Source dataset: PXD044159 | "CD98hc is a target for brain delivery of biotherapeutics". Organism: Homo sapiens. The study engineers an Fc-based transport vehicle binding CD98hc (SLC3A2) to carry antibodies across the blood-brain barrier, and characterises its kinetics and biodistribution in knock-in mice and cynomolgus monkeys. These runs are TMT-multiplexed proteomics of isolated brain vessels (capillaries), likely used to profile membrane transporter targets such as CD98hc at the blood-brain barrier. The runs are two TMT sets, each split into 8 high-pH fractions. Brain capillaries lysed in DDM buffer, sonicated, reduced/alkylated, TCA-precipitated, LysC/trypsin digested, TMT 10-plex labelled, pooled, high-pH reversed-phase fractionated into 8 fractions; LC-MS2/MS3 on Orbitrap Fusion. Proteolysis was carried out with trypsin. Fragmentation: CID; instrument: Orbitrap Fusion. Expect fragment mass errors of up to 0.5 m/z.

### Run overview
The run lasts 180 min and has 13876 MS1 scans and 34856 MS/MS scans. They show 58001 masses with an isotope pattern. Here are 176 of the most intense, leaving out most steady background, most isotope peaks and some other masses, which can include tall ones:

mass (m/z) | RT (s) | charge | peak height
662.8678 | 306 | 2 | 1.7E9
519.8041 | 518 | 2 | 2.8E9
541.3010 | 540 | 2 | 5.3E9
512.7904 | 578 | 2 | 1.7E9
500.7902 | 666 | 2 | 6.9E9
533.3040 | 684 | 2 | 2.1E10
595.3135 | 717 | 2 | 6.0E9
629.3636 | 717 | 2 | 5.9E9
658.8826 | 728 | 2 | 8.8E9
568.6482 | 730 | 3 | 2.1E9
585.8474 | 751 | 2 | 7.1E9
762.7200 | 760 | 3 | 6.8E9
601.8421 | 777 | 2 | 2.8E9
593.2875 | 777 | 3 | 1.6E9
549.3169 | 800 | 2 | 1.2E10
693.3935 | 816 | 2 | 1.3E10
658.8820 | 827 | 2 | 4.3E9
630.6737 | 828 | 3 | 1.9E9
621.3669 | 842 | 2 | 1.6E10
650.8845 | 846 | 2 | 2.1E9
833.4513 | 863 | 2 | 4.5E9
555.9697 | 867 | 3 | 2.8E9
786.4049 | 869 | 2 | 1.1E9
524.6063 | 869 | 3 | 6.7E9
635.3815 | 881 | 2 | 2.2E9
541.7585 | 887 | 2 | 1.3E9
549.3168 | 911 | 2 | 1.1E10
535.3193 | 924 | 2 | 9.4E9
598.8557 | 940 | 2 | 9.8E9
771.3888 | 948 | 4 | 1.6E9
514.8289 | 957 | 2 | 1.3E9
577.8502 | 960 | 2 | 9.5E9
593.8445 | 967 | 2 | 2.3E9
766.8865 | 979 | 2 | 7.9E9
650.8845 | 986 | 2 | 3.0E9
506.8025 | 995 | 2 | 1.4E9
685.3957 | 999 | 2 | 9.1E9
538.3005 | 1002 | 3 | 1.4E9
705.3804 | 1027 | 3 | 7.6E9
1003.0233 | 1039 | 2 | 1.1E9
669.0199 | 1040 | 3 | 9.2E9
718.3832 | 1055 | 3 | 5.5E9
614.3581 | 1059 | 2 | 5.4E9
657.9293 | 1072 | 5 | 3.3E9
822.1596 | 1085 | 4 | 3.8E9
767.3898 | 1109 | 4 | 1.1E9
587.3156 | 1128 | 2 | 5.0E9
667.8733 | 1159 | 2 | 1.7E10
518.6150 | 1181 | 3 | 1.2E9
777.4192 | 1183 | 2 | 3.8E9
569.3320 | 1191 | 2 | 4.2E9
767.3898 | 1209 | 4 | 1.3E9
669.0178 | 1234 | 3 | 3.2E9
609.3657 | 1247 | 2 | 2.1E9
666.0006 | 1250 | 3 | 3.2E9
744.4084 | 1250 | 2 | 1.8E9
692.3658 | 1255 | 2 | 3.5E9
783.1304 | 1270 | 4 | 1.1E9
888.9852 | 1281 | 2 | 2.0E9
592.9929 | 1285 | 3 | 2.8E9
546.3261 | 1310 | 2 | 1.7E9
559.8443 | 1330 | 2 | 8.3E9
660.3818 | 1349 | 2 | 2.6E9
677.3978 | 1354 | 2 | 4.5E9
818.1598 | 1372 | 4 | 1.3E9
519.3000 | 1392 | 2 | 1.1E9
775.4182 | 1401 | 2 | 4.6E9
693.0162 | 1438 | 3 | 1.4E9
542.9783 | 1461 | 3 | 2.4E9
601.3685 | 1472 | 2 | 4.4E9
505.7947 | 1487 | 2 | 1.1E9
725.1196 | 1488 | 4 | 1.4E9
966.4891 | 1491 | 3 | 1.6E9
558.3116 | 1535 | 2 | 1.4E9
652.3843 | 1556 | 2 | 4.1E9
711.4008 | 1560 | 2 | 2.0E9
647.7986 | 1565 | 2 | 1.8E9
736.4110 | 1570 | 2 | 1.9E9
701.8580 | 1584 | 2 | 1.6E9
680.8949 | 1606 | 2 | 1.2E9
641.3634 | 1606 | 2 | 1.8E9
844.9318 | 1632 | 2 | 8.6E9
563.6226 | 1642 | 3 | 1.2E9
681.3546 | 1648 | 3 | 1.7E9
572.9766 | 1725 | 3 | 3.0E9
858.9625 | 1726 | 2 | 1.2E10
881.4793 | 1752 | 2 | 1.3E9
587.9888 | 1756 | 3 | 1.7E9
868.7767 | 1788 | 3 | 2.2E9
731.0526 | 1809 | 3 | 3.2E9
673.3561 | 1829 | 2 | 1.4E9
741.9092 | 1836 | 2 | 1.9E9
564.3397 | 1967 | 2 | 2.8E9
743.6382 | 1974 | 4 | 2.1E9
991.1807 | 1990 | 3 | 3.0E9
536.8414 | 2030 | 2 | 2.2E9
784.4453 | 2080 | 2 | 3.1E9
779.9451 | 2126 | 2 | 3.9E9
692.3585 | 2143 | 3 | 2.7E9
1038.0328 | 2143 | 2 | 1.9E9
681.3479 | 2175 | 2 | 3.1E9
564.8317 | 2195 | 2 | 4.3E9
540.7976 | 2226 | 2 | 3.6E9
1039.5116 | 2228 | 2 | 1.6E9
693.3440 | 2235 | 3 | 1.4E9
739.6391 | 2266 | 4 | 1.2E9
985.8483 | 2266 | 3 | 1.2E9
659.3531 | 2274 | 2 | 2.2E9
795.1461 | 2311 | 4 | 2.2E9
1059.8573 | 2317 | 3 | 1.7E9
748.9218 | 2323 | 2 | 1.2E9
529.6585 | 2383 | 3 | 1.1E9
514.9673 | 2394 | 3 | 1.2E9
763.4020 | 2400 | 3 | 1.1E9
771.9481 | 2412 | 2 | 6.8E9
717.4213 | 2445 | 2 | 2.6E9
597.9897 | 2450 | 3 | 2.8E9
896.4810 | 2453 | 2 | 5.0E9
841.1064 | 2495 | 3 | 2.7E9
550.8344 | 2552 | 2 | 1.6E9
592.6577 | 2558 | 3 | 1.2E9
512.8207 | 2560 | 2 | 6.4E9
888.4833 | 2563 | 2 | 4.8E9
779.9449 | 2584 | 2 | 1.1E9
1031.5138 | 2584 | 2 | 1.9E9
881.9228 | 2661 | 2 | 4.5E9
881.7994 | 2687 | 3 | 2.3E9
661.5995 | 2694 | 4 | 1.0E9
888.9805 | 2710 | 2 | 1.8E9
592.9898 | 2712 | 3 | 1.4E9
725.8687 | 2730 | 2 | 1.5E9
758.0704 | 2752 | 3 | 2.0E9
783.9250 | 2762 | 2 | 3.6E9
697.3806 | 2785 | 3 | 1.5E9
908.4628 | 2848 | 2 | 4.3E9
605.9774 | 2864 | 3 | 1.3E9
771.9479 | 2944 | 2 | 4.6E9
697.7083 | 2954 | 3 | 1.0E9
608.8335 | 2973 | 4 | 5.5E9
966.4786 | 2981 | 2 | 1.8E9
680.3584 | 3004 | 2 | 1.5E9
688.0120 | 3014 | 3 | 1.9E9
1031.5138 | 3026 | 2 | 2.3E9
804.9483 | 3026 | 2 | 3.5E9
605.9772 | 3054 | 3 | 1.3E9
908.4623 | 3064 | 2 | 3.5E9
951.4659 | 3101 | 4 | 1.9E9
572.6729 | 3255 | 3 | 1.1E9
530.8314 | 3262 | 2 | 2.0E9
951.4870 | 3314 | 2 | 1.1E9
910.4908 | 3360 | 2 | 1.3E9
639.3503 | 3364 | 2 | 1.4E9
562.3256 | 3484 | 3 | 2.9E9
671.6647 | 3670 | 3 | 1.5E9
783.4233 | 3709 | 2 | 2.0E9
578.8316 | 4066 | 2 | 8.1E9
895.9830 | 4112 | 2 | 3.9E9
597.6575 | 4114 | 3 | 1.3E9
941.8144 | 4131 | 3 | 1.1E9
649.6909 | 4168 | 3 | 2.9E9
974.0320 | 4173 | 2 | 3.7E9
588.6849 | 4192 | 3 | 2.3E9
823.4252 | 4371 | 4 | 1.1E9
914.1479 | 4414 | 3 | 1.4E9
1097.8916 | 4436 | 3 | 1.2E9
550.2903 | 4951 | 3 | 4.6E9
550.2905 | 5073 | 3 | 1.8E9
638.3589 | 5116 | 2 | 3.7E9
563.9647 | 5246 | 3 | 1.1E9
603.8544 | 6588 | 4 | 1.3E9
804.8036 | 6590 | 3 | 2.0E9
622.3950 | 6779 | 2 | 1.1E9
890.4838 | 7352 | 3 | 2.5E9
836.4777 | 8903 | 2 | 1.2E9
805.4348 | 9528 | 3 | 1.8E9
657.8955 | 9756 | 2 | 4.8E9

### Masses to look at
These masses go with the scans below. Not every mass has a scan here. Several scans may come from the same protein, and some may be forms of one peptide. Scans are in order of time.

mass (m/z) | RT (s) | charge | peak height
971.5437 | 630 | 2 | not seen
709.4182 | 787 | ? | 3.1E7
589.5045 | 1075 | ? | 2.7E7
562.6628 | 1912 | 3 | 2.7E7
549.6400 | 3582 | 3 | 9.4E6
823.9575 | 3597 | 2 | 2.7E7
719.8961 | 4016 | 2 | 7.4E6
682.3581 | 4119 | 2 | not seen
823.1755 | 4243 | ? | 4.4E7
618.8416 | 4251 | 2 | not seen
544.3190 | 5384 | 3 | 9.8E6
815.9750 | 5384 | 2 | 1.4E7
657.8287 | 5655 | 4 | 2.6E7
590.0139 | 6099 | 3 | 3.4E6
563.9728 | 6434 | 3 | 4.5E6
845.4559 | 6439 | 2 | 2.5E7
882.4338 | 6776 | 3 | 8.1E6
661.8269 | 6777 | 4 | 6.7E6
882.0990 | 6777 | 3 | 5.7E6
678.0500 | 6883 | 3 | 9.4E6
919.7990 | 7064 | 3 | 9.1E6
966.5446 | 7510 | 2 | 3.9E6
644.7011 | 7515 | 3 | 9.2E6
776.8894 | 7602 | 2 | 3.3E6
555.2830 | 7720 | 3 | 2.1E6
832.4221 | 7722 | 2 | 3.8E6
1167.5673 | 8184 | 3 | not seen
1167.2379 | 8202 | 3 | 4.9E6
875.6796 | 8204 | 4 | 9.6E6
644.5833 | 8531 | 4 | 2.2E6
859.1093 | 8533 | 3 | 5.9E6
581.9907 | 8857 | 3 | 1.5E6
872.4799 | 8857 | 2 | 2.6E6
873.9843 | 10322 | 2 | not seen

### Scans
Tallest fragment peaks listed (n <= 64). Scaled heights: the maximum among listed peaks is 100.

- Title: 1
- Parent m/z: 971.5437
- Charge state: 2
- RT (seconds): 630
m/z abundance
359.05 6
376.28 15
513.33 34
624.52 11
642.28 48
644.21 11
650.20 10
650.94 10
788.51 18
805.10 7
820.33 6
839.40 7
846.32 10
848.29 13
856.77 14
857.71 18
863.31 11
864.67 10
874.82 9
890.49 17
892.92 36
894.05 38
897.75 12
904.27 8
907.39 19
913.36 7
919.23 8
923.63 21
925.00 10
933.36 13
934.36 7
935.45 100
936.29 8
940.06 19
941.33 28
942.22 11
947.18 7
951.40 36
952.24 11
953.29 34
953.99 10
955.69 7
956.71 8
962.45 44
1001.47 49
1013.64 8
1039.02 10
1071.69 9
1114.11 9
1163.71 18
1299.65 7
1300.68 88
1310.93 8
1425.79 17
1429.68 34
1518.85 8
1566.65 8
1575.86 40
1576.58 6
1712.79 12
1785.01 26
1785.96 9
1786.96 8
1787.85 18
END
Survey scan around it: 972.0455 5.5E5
Best candidate: (tmt)-HGGYK(tmt)PSDEHK(tmt)
Chance of being right: 0.99
Assignments: y1 at 376.28; y2 at 513.33; y3 at 642.28; y6 at 941.33; y9 at 1518.85; y10 at 1575.86; y10++ at 788.51; b4 at 644.21; b5 at 1001.47; b8 at 1300.68; b8++ at 650.94; b9 at 1429.68; b10 at 1566.65; precursor-H2O++ at 962.45; y6 13C at 942.22

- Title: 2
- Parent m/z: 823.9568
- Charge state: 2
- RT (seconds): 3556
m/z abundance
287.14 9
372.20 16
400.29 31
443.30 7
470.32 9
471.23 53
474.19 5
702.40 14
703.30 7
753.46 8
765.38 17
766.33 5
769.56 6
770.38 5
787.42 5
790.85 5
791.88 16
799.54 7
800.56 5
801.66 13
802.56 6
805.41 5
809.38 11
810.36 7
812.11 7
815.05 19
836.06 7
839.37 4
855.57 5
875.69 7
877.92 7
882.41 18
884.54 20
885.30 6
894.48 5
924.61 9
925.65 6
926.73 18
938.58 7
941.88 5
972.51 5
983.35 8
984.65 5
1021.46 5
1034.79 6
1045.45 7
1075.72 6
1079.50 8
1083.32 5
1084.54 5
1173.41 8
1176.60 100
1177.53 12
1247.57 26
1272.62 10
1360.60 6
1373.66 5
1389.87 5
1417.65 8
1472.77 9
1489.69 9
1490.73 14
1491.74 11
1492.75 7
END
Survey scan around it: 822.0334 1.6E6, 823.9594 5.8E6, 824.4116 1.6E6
Best candidate: (tmt)-GLAPGQEYQVTVR
Chance of being right: 0.99
Assignments: y4 at 474.19; y6 at 765.38; y7 at 894.48; y9 at 1079.50; y10 at 1176.60; y11 at 1247.57; y12 at 1360.60; b1 at 287.14; b2 at 400.29; b3 at 471.23; b6 at 753.46; b7 at 882.41; b8 at 1045.45; b10 at 1272.62; b11 at 1373.66; b12 at 1472.77; a2 at 372.20; a3 at 443.30; precursor-H2O++ at 815.05; y6 13C at 766.33; y10 13C at 1177.53

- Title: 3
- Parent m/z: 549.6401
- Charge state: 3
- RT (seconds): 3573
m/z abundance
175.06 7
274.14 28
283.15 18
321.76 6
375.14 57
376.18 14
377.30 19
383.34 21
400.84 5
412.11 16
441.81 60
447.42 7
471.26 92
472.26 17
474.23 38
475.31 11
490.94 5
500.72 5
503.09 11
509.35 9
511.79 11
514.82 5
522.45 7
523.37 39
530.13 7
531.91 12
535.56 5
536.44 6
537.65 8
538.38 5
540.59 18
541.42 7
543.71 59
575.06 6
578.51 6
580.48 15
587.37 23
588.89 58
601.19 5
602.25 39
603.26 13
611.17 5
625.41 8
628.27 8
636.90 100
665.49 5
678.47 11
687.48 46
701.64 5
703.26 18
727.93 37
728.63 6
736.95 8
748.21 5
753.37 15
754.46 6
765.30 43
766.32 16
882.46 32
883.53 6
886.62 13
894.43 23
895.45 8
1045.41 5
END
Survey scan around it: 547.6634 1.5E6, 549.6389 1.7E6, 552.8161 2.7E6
The same neutral mass as scan 2, at another charge and at about the same time. Recurring here: that scan's b3, b6, b7, b8, y4, y6 and y7.
Best candidate: (tmt)-GLAPGQEYQVTVR
Chance of being right: 0.99
Assignments: y1 at 175.06; y2 at 274.14; y3 at 375.14; y4 at 474.23; y5 at 602.25; y6 at 765.30; y6++ at 383.34; y7 at 894.43; y8++ at 511.79; y9++ at 540.59; y10++ at 588.89; b3 at 471.26; b5 at 625.41; b6 at 753.37; b6++ at 377.30; b7 at 882.46; b7++ at 441.81; b8 at 1045.41; b8++ at 523.37; b9++ at 587.37; b10++ at 636.90; b11++ at 687.48; b12++ at 736.95; b11-H2O++ at 678.47; b12-H2O++ at 727.93; b10-H2O++ or b10-NH3++ at 628.27; precursor-H2O+++ at 543.71; y3 13C at 376.18; b3 13C at 472.26; y4 13C at 475.31; y5 13C at 603.26; b6 13C at 754.46; y6 13C at 766.32; b7 13C at 883.53; y7 13C at 895.45

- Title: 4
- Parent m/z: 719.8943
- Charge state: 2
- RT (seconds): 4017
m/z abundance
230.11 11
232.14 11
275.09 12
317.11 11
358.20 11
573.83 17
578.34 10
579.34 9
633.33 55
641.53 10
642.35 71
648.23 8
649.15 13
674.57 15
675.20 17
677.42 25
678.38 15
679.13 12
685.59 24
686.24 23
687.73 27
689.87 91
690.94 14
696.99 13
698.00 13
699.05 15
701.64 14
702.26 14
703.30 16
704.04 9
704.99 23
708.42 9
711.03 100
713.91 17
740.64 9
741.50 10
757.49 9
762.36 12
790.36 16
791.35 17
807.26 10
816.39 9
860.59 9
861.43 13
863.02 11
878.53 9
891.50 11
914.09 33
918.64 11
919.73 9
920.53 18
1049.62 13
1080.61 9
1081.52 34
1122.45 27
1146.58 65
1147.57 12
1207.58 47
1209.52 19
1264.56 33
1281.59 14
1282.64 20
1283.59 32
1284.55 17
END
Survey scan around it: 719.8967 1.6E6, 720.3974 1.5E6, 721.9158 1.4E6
Best candidate: none found

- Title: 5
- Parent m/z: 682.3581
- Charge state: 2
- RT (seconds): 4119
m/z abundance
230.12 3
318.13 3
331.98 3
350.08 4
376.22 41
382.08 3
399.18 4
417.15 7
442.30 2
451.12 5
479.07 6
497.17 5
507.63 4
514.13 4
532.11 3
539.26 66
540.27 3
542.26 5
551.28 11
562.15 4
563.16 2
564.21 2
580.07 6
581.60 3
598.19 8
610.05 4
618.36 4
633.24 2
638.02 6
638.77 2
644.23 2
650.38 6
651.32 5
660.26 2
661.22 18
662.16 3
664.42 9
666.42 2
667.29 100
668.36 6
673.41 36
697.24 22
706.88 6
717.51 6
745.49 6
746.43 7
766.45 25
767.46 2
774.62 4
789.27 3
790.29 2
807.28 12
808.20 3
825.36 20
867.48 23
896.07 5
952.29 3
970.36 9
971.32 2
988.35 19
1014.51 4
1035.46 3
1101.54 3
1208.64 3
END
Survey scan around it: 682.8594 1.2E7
Best candidate: FDSFTVQYK(tmt)
Chance of being right: 0.99
Assignments: y1 at 376.22; y2 at 539.26; y3 at 667.29; y4 at 766.45; y5 at 867.48; y6 at 1014.51; y7 at 1101.54; y7++ at 551.28; b3 at 350.08; b4 at 497.17; b5 at 598.19; b6 at 697.24; b7 at 825.36; b8 at 988.35; y3-NH3 at 650.38; b3-H2O at 331.98; b4-H2O at 479.07; b7-H2O at 807.28; b8-H2O at 970.36; precursor-H2O++ at 673.41; y2 13C at 540.27; y3 13C at 668.36; y4 13C at 767.46

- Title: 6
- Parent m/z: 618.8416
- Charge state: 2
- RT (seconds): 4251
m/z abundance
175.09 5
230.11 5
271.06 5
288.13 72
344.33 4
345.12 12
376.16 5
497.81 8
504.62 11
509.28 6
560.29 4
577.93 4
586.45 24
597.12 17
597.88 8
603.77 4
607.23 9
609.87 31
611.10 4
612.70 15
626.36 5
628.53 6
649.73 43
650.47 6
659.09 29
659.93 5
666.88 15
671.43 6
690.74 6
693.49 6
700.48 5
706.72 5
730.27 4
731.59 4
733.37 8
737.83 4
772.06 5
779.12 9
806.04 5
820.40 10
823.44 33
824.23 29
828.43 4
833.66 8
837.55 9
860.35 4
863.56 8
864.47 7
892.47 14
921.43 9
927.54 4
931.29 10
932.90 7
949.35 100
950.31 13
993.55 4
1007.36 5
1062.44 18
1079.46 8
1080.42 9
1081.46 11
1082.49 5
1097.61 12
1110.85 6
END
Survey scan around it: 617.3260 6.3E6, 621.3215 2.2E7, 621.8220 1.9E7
Best candidate: (tmt)-DLQFSEIR
Chance of being right: 0.99
Assignments: y1 at 175.09; y2 at 288.13; y6 at 779.12; y7 at 892.47; b1 at 345.12; b3 at 586.45; b4 at 733.37; b5 at 820.40; b6 at 949.35; b7 at 1062.44; y2-NH3 at 271.06; b6-H2O at 931.29; a6 at 921.43; precursor-H2O++ at 609.87; b6 13C at 950.31

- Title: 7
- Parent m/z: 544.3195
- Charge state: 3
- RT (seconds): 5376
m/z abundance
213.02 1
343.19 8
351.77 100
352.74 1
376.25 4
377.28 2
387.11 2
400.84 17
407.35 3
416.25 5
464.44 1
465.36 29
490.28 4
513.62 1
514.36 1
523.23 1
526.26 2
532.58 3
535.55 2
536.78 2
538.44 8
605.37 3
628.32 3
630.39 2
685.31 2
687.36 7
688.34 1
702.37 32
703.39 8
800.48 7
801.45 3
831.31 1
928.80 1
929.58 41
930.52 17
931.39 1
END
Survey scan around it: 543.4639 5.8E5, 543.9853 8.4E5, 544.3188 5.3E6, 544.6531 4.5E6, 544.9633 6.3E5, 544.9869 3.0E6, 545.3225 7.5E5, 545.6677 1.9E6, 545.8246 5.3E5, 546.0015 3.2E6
Best candidate: (tmt)-VTISGLEPDNK(tmt)
Chance of being right: 0.99
Assignments: y1 at 376.25; y2 at 490.28; y3 at 605.37; y4 at 702.37; y4++ at 351.77; y5++ at 416.25; b4 at 630.39; b5 at 687.36; b6 at 800.48; b6++ at 400.84; b7 at 929.58; b7++ at 465.36; b10++ at 628.32; y5-H2O++ at 407.35; precursor-H2O+++ at 538.44; b5 13C at 688.34; y4 13C at 703.39; b6 13C at 801.45; b7 13C at 930.52

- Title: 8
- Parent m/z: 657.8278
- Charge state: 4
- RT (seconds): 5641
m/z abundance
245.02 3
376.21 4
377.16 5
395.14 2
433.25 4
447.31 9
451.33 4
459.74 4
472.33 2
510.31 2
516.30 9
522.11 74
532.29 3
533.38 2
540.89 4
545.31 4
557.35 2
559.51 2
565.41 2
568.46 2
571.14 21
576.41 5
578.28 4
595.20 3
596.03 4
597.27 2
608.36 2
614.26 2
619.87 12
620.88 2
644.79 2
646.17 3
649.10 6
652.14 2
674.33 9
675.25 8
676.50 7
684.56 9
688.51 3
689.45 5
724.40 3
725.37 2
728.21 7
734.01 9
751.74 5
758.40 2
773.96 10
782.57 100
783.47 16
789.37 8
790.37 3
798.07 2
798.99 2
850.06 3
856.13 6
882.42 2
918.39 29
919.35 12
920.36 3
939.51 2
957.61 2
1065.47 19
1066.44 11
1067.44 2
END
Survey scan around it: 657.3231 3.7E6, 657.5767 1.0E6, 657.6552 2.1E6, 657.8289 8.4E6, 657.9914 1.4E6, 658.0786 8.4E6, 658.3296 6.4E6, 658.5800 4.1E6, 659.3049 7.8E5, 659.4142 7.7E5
Best candidate: (tmt)-FPAEDEFPDLSAHNNHMAK(tmt)
Chance of being right: 0.99
Assignments: y1 at 376.21; y2 at 447.31; y3 at 578.28; y7++ at 540.89; y8++ at 576.41; y9++ at 619.87; y11++ at 734.01; y12++ at 782.57; y12+++ at 522.11; y13++ at 856.13; y13+++ at 571.14; b1 at 377.16; b3 at 545.31; b4 at 674.33; b5 at 789.37; b6 at 918.39; b7 at 1065.47; b15++ at 957.61; b16+++ at 684.56; b5 13C at 790.37; b6 13C at 919.35; b7 13C at 1066.44

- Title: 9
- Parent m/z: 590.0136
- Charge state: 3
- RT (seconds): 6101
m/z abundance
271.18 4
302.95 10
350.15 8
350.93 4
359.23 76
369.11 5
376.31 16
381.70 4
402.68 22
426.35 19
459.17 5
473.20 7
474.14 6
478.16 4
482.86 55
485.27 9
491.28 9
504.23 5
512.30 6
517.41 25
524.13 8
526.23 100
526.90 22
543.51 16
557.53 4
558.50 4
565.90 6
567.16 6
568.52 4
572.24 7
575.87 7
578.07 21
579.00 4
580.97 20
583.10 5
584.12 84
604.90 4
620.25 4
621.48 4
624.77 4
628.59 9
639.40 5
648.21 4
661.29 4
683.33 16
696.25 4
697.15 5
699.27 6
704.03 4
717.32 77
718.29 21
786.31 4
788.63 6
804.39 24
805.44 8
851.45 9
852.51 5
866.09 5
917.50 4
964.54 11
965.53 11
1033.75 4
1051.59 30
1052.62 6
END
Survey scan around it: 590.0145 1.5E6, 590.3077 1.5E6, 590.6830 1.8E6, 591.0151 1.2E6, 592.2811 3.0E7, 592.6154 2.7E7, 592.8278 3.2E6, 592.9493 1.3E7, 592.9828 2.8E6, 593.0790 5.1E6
Best candidate: (tmt)-AALPTPALSPEDK(tmt)
Chance of being right: 0.99
Assignments: y1 at 376.31; y2 at 491.28; y3 at 620.25; y4 at 717.32; y5 at 804.39; y5++ at 402.68; y6 at 917.50; y6++ at 459.17; y8++ at 543.51; b3 at 485.27; b5 at 683.33; b7 at 851.45; b7++ at 426.35; b8 at 964.54; b8++ at 482.86; b9 at 1051.59; b9++ at 526.23; b11++ at 639.40; y2-H2O at 473.20; b6-H2O++ at 381.70; b9-H2O++ at 517.41; y4++ or y1-NH3 at 359.23; precursor-H2O+++ at 584.12; y4 13C at 718.29; y5 13C at 805.44; b7 13C at 852.51; b9 13C at 1052.62

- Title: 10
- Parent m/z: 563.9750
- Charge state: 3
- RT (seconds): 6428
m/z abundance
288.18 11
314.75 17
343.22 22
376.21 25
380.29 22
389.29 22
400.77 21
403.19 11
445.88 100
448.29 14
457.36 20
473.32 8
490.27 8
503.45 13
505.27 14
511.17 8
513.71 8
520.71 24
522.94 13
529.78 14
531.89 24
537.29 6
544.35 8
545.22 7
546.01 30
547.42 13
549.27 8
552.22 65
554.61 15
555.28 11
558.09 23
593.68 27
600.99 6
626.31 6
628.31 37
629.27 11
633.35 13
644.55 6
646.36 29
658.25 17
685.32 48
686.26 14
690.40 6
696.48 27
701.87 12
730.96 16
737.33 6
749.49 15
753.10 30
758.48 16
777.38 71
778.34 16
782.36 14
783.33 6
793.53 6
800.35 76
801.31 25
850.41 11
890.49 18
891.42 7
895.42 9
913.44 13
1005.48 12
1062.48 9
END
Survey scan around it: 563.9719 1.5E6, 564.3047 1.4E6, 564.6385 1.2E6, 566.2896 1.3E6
Best candidate: (tmt)-TITTMIDGPQDLR
Chance of being right: 0.99
Assignments: y2 at 288.18; y3 at 403.19; y5 at 628.31; y6 at 685.32; y6++ at 343.22; y7 at 800.35; y7++ at 400.77; y8 at 913.44; y8++ at 457.36; b4 at 646.36; b5 at 777.38; b6 at 890.49; b6++ at 445.88; b7 at 1005.48; b7++ at 503.45; b8 at 1062.48; b8++ at 531.89; b10++ at 644.55; b11++ at 701.87; b12++ at 758.48; y7-H2O at 782.36; y9-H2O++ at 513.71; y9++ or b8-H2O++ at 522.94; b12-H2O++ or a5 at 749.49; precursor-H2O+++ at 558.09; y5 13C at 629.27; y6 13C at 686.26; b5 13C at 778.34; y7 13C at 801.31; b6 13C at 891.42

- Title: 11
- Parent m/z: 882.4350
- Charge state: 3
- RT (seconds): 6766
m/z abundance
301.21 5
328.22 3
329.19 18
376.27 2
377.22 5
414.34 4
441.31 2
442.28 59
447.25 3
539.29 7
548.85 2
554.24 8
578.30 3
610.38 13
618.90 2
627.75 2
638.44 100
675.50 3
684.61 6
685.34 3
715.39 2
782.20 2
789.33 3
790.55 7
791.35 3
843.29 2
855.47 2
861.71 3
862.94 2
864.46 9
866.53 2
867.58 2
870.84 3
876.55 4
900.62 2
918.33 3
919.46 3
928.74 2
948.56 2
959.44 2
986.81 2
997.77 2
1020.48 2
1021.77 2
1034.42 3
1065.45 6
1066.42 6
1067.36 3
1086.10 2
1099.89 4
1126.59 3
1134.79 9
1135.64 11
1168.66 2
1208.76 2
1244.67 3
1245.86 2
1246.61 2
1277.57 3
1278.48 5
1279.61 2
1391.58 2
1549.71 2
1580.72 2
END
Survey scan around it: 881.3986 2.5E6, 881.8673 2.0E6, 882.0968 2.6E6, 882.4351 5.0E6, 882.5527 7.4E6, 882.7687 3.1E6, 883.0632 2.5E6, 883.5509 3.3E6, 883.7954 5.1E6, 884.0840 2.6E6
Best candidate: (tmt)-FPAEDEFPDLSAHNNHM(ox)AK(tmt) as its M+1 isotope
Chance of being right: 0.35
Assignments: y1 at 376.27; y2 at 447.25; y6 at 959.44; y7++ at 548.85; y9++ at 627.75; y12++ at 790.55; y17++ at 1086.10; b1 at 377.22; b5 at 789.33; b6 at 918.33; b7 at 1065.45; b9 at 1277.57; b13++ at 843.29; y14-H2O++ at 919.46; y18++ or b18++ at 1134.79

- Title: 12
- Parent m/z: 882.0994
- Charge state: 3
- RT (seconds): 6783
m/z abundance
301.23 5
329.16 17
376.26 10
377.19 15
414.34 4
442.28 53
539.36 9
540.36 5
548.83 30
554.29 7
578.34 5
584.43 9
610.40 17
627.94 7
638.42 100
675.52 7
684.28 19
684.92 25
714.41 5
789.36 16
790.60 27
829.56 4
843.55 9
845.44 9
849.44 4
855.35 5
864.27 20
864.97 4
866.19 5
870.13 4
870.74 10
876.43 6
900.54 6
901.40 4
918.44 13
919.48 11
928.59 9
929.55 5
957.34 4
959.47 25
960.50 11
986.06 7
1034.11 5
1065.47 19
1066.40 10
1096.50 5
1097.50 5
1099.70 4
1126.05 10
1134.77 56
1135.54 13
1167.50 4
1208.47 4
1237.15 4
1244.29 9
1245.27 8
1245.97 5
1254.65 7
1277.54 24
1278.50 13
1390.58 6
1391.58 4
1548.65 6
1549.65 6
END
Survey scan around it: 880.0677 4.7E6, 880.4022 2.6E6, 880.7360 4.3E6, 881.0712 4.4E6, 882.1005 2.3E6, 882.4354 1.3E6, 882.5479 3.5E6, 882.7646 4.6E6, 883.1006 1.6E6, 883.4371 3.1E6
Compared with scan 8, this peptide measures about 15.99 Da heavier. Recurring here: scan 8's b1, b5, b6, b7, b15++ and y1. Moved by the same mass, divided by the ion's charge: scan 8's y7++ to 548.83, y8++ to 584.43, y9++ to 627.94, y12++ to 790.60, y13++ to 864.27.
Best candidate: (tmt)-FPAEDEFPDLSAHNNHM(ox)AK(tmt)
Chance of being right: 0.95
Assignments: y1 at 376.26; y5 at 845.44; y6 at 959.47; y7 at 1096.50; y7++ at 548.83; y8 at 1167.50; y8++ at 584.43; y9 at 1254.65; y9++ at 627.94; y10++ at 684.28; y12++ at 790.60; y13++ at 864.27; y14++ at 928.59; y15++ at 986.06; y18++ at 1134.77; b1 at 377.19; b5 at 789.36; b6 at 918.44; b7 at 1065.47; b9 at 1277.54; b10 at 1390.58; b12 at 1548.65; b13++ at 843.55; b15++ at 957.34; b17++ at 1099.70; y4-NH3 at 714.41; y6 13C at 960.50; b7 13C at 1066.40; b9 13C at 1278.50; b10 13C at 1391.58; b12 13C at 1549.65

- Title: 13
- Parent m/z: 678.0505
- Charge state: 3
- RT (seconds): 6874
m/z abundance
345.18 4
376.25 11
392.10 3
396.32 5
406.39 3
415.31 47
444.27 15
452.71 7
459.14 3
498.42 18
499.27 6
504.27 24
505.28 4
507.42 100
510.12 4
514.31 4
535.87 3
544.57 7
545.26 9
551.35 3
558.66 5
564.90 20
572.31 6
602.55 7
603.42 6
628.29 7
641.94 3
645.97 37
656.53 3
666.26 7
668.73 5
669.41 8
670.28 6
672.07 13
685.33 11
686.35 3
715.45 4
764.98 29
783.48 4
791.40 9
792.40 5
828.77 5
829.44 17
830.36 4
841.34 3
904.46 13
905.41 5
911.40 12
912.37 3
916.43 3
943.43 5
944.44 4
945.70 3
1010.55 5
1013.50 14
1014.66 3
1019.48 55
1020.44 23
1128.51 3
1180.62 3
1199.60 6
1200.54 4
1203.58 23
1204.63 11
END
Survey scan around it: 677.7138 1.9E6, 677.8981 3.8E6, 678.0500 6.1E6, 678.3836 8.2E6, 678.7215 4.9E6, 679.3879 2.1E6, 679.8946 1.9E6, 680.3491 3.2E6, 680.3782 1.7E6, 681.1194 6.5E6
Best candidate: (tmt)-VAVEYLDPSPEVQK(tmt)
Chance of being right: 0.99
Assignments: y1 at 376.25; y2 at 504.27; y5 at 829.44; y5++ at 415.31; y6 at 916.43; y7 at 1013.50; y7++ at 507.42; y8 at 1128.51; y8++ at 564.90; b4 at 628.29; b5 at 791.40; b6 at 904.46; b7 at 1019.48; b9 at 1203.58; b12++ at 764.98; y7-H2O++ at 498.42; precursor-H2O+++ at 672.07; y2 13C at 505.28; b5 13C at 792.40; y5 13C at 830.36; b6 13C at 905.41; y7 13C at 1014.66; b7 13C at 1020.44; b9 13C at 1204.63

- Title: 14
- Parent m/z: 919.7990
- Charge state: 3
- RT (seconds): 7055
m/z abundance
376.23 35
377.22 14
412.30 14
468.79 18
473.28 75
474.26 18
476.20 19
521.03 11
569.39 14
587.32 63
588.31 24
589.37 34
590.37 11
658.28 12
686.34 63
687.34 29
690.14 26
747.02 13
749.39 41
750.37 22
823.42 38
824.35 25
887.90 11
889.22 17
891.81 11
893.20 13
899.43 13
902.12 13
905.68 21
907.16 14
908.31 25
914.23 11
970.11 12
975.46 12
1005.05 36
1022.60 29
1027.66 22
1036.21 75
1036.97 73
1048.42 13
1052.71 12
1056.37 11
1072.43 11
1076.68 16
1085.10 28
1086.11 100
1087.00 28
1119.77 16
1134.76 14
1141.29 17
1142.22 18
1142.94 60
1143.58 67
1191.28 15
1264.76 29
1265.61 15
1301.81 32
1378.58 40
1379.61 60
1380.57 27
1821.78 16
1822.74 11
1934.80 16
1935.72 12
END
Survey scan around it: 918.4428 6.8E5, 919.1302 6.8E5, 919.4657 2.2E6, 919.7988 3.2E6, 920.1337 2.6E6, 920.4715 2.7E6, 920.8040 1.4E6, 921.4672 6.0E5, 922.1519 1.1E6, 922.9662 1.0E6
Best candidate: (tmt)-FVLC(cam)PEC(cam)EN(deam)PETDLHVNPK(tmt)
Chance of being right: 0.75
Assignments: y1 at 376.23; y2 at 473.28; y3 at 587.32; y4 at 686.34; y5 at 823.42; y5++ at 412.30; y6++ at 468.79; y10 at 1378.58; y13++ at 891.81; y15++ at 1005.05; y16++ at 1085.10; y17++ at 1141.29; b2 at 476.20; b3 at 589.37; b4 at 749.39; b6 at 975.46; b9 at 1379.61; b13 at 1821.78; b14 at 1934.80; b15++ at 1036.21; b16++ at 1086.11; b17++ at 1142.94; y3-H2O at 569.39; b15-H2O++ at 1027.66; y10++ or b9++ at 690.14; y18++ or b18++ at 1191.28; y2 13C at 474.26; y3 13C at 588.31; b3 13C at 590.37; y4 13C at 687.34; b4 13C at 750.37; y5 13C at 824.35; b9 13C at 1380.57; b13 13C at 1822.74; b14 13C at 1935.72

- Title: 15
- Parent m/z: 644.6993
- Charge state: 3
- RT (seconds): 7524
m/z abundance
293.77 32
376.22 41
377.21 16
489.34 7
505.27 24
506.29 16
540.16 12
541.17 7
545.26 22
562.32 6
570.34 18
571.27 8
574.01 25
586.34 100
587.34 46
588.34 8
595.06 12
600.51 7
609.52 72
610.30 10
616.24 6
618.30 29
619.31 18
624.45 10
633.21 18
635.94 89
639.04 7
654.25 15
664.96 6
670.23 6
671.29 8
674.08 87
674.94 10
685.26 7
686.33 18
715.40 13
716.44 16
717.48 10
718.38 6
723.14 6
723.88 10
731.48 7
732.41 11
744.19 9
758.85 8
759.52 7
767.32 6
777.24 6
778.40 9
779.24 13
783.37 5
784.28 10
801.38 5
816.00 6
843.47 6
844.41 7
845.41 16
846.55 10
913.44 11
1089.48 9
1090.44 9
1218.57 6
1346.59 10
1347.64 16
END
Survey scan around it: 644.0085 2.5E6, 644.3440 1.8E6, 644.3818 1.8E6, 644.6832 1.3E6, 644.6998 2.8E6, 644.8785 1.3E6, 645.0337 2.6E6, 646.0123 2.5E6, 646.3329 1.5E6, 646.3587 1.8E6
Best candidate: (tmt)-GLAVFQDEGAEPLK(tmt)
Chance of being right: 0.99
Assignments: y1 at 376.22; y2 at 489.34; y3 at 586.34; y3++ at 293.77; y4 at 715.40; y6 at 843.47; y11++ at 731.48; y12++ at 767.32; b4 at 570.34; b6 at 845.41; b8 at 1089.48; b8++ at 545.26; b9++ at 574.01; b10++ at 609.52; b11 at 1346.59; b11++ at 674.08; b13++ at 779.24; b10-H2O++ at 600.51; b11-H2O++ at 664.96; b4 13C at 571.27; y3 13C at 587.34; b6 13C at 846.55

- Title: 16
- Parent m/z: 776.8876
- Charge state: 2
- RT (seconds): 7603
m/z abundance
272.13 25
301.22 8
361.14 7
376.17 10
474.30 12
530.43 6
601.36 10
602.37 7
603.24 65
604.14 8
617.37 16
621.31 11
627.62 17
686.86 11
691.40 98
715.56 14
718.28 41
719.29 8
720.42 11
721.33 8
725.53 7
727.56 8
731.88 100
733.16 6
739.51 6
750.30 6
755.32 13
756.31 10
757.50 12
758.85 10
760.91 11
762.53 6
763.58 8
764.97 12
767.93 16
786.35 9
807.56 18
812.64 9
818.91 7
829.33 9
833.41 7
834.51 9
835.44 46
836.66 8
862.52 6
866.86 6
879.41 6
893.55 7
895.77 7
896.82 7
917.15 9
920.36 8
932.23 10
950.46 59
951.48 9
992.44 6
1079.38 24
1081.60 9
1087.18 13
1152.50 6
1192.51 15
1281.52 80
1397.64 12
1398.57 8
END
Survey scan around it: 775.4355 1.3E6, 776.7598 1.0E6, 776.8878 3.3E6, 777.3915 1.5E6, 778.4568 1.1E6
Best candidate: (tmt)-MLFVDDMAEPR
Chance of being right: 0.99
Assignments: y2 at 272.13; y5 at 603.24; y6 at 718.28; y7 at 833.41; y9 at 1079.38; y10 at 1192.51; b1 at 361.14; b2 at 474.30; b3 at 621.31; b4 at 720.42; b5 at 835.44; b6 at 950.46; b7 at 1081.60; b8 at 1152.50; b9 at 1281.52; precursor-H2O++ at 767.93; y5 13C at 604.14; y6 13C at 719.29; b6 13C at 951.48

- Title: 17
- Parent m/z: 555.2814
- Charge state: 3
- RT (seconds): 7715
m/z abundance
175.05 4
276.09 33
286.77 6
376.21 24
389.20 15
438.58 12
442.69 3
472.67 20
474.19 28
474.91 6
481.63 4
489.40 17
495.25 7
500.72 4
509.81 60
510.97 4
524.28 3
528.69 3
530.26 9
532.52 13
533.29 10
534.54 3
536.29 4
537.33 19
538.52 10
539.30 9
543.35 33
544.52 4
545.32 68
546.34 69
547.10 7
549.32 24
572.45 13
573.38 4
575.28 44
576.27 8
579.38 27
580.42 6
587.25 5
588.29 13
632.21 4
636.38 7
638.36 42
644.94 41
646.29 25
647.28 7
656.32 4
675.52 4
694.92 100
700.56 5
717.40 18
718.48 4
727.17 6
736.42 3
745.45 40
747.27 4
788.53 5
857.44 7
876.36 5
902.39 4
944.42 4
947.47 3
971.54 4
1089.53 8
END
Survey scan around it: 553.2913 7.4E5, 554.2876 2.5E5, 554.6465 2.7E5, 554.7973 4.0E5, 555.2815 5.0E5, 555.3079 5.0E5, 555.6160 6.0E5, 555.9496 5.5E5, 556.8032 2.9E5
Best candidate: (tmt)-AEMADQ(deam)AAAWLTR
Chance of being right: 0.98
Assignments: y1 at 175.05; y2 at 276.09; y3 at 389.20; y4 at 575.28; y5 at 646.29; y6 at 717.40; y7 at 788.53; b4 at 632.21; b5 at 747.27; b6 at 876.36; b6++ at 438.58; b7 at 947.47; b7++ at 474.19; b8++ at 509.81; b9 at 1089.53; b9++ at 545.32; b10++ at 638.36; b11++ at 694.92; b12++ at 745.45; b8-H2O++ at 500.72; b9-H2O++ at 536.29; b12-H2O++ at 736.42; y10-H2O++ or b3-H2O at 543.35; precursor-H2O+++ at 549.32; y4 13C at 576.27; y5 13C at 647.28; y6 13C at 718.48

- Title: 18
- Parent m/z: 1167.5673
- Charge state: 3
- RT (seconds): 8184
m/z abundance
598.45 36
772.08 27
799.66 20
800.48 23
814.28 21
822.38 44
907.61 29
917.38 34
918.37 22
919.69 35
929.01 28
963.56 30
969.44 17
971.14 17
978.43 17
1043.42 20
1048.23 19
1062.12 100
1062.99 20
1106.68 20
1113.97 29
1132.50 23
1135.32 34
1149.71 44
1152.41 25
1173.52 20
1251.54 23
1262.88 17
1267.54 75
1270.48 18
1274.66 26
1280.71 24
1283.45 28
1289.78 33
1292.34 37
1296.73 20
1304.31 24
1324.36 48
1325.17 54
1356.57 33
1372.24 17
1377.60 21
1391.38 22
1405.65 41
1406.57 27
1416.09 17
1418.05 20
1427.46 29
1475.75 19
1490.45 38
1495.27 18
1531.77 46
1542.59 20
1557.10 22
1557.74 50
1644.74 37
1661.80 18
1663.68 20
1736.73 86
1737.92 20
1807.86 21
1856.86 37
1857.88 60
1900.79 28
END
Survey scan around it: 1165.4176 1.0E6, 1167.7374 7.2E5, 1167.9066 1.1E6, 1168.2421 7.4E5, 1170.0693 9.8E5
Best candidate: (tmt)-AVLASMDNENMHTPDIGGQ(deam)GTTSEAIQDVIR
Chance of being right: 0.20
Runners-up: (tmt)-AVLASMDNENMHTPDIGGQGTTSEAIQDVIR as its M+1 isotope, probability 0.10; (tmt)-AVLASMDNEN(deam)MHTPDIGGQGTTSEAIQDVIR, probability 0.10; (tmt)-AVLASMDN(deam)ENMHTPDIGGQGTTSEAIQDVIR, probability 0.05
Assignments under the best match: y12 at 1289.78; y14 at 1475.75; y18 at 1857.88; y21++ at 1113.97; y24++ at 1292.34; y26++ at 1416.09; b7 at 917.38; b10 at 1274.66; b11 at 1405.65; b12++ at 772.08; b13++ at 822.38; b19++ at 1106.68; b20++ at 1135.32; b28++ at 1557.74; b30++ at 1663.68; y19-H2O++ at 971.14; a9 at 1132.50; a11 at 1377.60; b7 13C at 918.37; b11 13C at 1406.57

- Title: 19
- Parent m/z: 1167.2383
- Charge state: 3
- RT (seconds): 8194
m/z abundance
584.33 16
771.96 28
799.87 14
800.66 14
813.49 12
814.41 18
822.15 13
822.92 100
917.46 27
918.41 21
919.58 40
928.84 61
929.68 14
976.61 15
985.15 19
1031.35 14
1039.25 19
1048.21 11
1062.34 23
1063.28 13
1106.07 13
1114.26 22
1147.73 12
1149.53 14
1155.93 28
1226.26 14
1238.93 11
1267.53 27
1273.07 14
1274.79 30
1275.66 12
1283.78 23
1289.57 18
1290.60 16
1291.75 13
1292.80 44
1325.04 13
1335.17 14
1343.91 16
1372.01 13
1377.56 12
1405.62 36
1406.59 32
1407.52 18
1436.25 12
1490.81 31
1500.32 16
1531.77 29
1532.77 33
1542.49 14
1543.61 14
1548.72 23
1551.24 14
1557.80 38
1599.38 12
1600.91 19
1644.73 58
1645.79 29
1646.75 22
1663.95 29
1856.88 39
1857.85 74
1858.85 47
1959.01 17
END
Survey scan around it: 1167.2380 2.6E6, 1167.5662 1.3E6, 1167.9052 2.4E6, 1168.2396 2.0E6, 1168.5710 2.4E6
Best candidate: (tmt)-AVLASMDNENMHTPDIGGQGTTSEAIQDVIR
Chance of being right: 0.90
Assignments: y7 at 814.41; y12 at 1289.57; y15 at 1531.77; y16 at 1644.73; y16++ at 822.92; y18 at 1856.88; y20++ at 1048.21; b4 at 584.33; b7 at 917.46; b11 at 1405.62; b12++ at 771.96; b16++ at 985.15; b19++ at 1106.07; b24++ at 1343.91; b15-H2O++ at 919.58; b27-H2O++ at 1490.81; y18++ or b15++ at 928.84; y12 13C at 1290.60; b11 13C at 1406.59; y15 13C at 1532.77; y16 13C at 1645.79

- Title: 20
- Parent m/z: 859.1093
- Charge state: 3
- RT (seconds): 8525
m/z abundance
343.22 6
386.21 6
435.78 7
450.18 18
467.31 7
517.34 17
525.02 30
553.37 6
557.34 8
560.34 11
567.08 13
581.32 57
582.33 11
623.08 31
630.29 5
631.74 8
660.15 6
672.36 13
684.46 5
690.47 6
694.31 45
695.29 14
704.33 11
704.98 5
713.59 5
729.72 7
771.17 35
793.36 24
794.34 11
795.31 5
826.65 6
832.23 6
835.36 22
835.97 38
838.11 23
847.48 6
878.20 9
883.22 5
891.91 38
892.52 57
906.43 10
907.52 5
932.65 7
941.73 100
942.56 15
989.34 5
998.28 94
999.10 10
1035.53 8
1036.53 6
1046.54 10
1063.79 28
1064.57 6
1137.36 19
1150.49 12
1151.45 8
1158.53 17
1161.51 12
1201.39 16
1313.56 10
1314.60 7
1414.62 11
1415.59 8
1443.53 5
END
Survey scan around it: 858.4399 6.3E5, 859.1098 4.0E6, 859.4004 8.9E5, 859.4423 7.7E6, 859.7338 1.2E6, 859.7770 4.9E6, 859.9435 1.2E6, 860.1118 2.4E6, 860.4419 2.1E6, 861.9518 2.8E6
Best candidate: (tmt)-IPIHNEDITYDELVLMM(ox)QR
Chance of being right: 0.95
Assignments: y3 at 450.18; y5 at 694.31; y6 at 793.36; y7 at 906.43; y8 at 1035.53; y9 at 1150.49; y10 at 1313.56; y11 at 1414.62; b1 at 343.22; b3 at 553.37; b4 at 690.47; b6++ at 467.31; b7++ at 525.02; b8 at 1161.51; b9++ at 631.74; b10++ at 713.59; b11++ at 771.17; b12++ at 835.36; b13++ at 891.91; b14++ at 941.73; b15++ at 998.28; b16++ at 1063.79; b17++ at 1137.36; b18++ at 1201.39; b4-H2O at 672.36; b9-H2O++ at 623.08; b10-H2O++ at 704.33; b14-H2O++ at 932.65; y4 or b8++ at 581.32; y5 13C at 695.29; y6 13C at 794.34; y7 13C at 907.52; y8 13C at 1036.53; y9 13C at 1151.45; y10 13C at 1314.60; y11 13C at 1415.59

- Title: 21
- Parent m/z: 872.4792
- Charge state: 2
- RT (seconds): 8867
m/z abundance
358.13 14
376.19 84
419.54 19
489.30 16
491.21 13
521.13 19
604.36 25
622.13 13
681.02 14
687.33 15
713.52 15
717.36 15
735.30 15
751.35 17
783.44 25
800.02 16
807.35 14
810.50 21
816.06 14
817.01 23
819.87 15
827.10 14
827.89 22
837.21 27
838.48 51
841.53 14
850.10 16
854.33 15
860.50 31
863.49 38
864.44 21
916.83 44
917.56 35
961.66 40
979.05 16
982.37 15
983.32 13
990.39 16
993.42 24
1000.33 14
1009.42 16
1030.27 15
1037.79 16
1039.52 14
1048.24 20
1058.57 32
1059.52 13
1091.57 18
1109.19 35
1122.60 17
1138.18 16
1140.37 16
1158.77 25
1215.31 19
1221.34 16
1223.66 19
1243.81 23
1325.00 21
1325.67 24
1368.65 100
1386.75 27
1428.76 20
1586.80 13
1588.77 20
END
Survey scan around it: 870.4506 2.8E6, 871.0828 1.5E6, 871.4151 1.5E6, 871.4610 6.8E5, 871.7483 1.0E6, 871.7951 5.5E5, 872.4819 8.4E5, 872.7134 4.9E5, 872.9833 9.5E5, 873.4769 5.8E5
Best candidate: (tmt)-QYTLEEFLDK(tmt)
Chance of being right: 0.99
Assignments: y1 at 376.19; y2 at 491.21; y3 at 604.36; y4 at 751.35; y6 at 1009.42; y7 at 1122.60; y8 at 1223.66; y9 at 1386.75; b1 at 358.13; b2 at 521.13; b4 at 735.30; b6 at 993.42; b9 at 1368.65; b4-H2O at 717.36; precursor-H2O++ at 863.49

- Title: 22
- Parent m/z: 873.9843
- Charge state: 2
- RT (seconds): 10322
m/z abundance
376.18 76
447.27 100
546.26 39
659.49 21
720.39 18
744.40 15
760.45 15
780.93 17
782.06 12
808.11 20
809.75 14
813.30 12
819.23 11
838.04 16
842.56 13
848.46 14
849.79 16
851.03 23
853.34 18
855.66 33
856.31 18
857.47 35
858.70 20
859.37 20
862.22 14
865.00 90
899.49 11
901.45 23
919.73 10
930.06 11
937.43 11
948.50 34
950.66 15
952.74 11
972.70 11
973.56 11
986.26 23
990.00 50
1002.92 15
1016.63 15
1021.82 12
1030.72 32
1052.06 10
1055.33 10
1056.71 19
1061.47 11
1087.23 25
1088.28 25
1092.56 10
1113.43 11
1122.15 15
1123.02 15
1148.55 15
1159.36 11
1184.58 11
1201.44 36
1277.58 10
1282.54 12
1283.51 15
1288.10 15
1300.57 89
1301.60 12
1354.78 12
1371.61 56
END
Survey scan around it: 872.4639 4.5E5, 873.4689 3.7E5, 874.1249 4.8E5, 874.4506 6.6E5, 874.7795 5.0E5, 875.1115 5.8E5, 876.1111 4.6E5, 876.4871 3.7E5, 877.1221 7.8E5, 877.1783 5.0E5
Best candidate: NILEESLC(cam)ELVAK(tmt)
Chance of being right: 0.99
Assignments: y1 at 376.18; y2 at 447.27; y3 at 546.26; y4 at 659.49; y6 at 948.50; y7 at 1061.47; y8 at 1148.55; y9 at 1277.58; y11++ at 760.45; b9 at 1088.28; b10 at 1201.44; b11 at 1300.57; b12 at 1371.61; b10-NH3 at 1184.58; b11-H2O at 1282.54; b11-NH3 at 1283.51; precursor-H2O++ at 865.00; b11 13C at 1301.60

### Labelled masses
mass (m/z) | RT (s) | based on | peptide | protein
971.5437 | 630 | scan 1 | (tmt)-HGGYK(tmt)PSDEHK(tmt) | CKB
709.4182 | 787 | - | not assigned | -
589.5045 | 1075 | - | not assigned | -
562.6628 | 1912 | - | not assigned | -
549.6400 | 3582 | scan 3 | (tmt)-GLAPGQEYQVTVR | TNXB
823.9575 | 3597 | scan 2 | (tmt)-GLAPGQEYQVTVR | TNXB
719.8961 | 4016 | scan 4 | not assigned | -
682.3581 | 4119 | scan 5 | FDSFTVQYK(tmt) | TNXB
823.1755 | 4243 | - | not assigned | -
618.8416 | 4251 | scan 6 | (tmt)-DLQFSEIR | TNXB (or a close relative)
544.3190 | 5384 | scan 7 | (tmt)-VTISGLEPDNK(tmt) | TNXB
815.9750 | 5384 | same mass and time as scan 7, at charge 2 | (tmt)-VTISGLEPDNK(tmt) | TNXB
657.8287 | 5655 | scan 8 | (tmt)-FPAEDEFPDLSAHNNHMAK(tmt) | CKB
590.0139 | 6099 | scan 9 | (tmt)-AALPTPALSPEDK(tmt) | PTPN23
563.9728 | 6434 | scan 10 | (tmt)-TITTMIDGPQDLR | TNXB
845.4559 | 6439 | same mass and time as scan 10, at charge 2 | (tmt)-TITTMIDGPQDLR | TNXB
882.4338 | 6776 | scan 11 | (tmt)-FPAEDEFPDLSAHNNHM(ox)AK(tmt) as its M+1 isotope (only a guess) | CKB, if the peptide is right
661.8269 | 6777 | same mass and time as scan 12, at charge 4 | (tmt)-FPAEDEFPDLSAHNNHM(ox)AK(tmt) | CKB
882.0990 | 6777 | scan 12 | (tmt)-FPAEDEFPDLSAHNNHM(ox)AK(tmt) | CKB
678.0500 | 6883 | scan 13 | (tmt)-VAVEYLDPSPEVQK(tmt) | BUB3
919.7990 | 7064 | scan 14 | (tmt)-FVLC(cam)PEC(cam)EN(deam)PETDLHVNPK(tmt) (uncertain) | EIF5, if the peptide is right
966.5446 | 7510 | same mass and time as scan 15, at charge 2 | (tmt)-GLAVFQDEGAEPLK(tmt) | C4B (or a close relative)
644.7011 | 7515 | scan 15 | (tmt)-GLAVFQDEGAEPLK(tmt) | C4B (or a close relative)
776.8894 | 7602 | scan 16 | (tmt)-MLFVDDMAEPR | CCAR2
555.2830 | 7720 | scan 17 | (tmt)-AEMADQ(deam)AAAWLTR | C4B
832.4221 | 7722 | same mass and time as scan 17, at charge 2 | (tmt)-AEMADQ(deam)AAAWLTR | C4B
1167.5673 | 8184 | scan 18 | (tmt)-AVLASMDNENMHTPDIGGQ(deam)GTTSEAIQDVIR (only a guess) | IDH3G, if the peptide is right
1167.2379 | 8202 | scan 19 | (tmt)-AVLASMDNENMHTPDIGGQGTTSEAIQDVIR | IDH3G
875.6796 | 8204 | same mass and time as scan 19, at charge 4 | (tmt)-AVLASMDNENMHTPDIGGQGTTSEAIQDVIR | IDH3G
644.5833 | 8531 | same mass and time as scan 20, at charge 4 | (tmt)-IPIHNEDITYDELVLMM(ox)QR | TFG
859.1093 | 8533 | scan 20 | (tmt)-IPIHNEDITYDELVLMM(ox)QR | TFG
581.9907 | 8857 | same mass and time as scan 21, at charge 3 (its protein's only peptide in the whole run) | (tmt)-QYTLEEFLDK(tmt) | CIT (rests on one peptide)
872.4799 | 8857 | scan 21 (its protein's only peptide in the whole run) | (tmt)-QYTLEEFLDK(tmt) | CIT (rests on one peptide)
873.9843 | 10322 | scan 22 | NILEESLC(cam)ELVAK(tmt) | PRKDC

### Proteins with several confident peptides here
- Scans 1, 8 and 12: 2 peptides of Creatine kinase B-type (CKB, P12277). These scans cover residues 14-32 and 97-107 of its 381 residues. Scan 11 may belong here too.
- Scans 2, 3, 5, 6, 7 and 10: 5 peptides of Tenascin-X (TNXB, P22105). These scans cover residues 809-821, 835-847, 1399-1407, 2356-2366 and 3761-3768 of its 4244 residues. 1 of the peptides could also come from a close relative.
- Scans 15 and 17: 2 peptides of Complement C4-B (C4B, P0C0L5). These scans cover residues 1152-1165 and 1279-1291 of its 1744 residues. 1 of the peptides could also come from a close relative.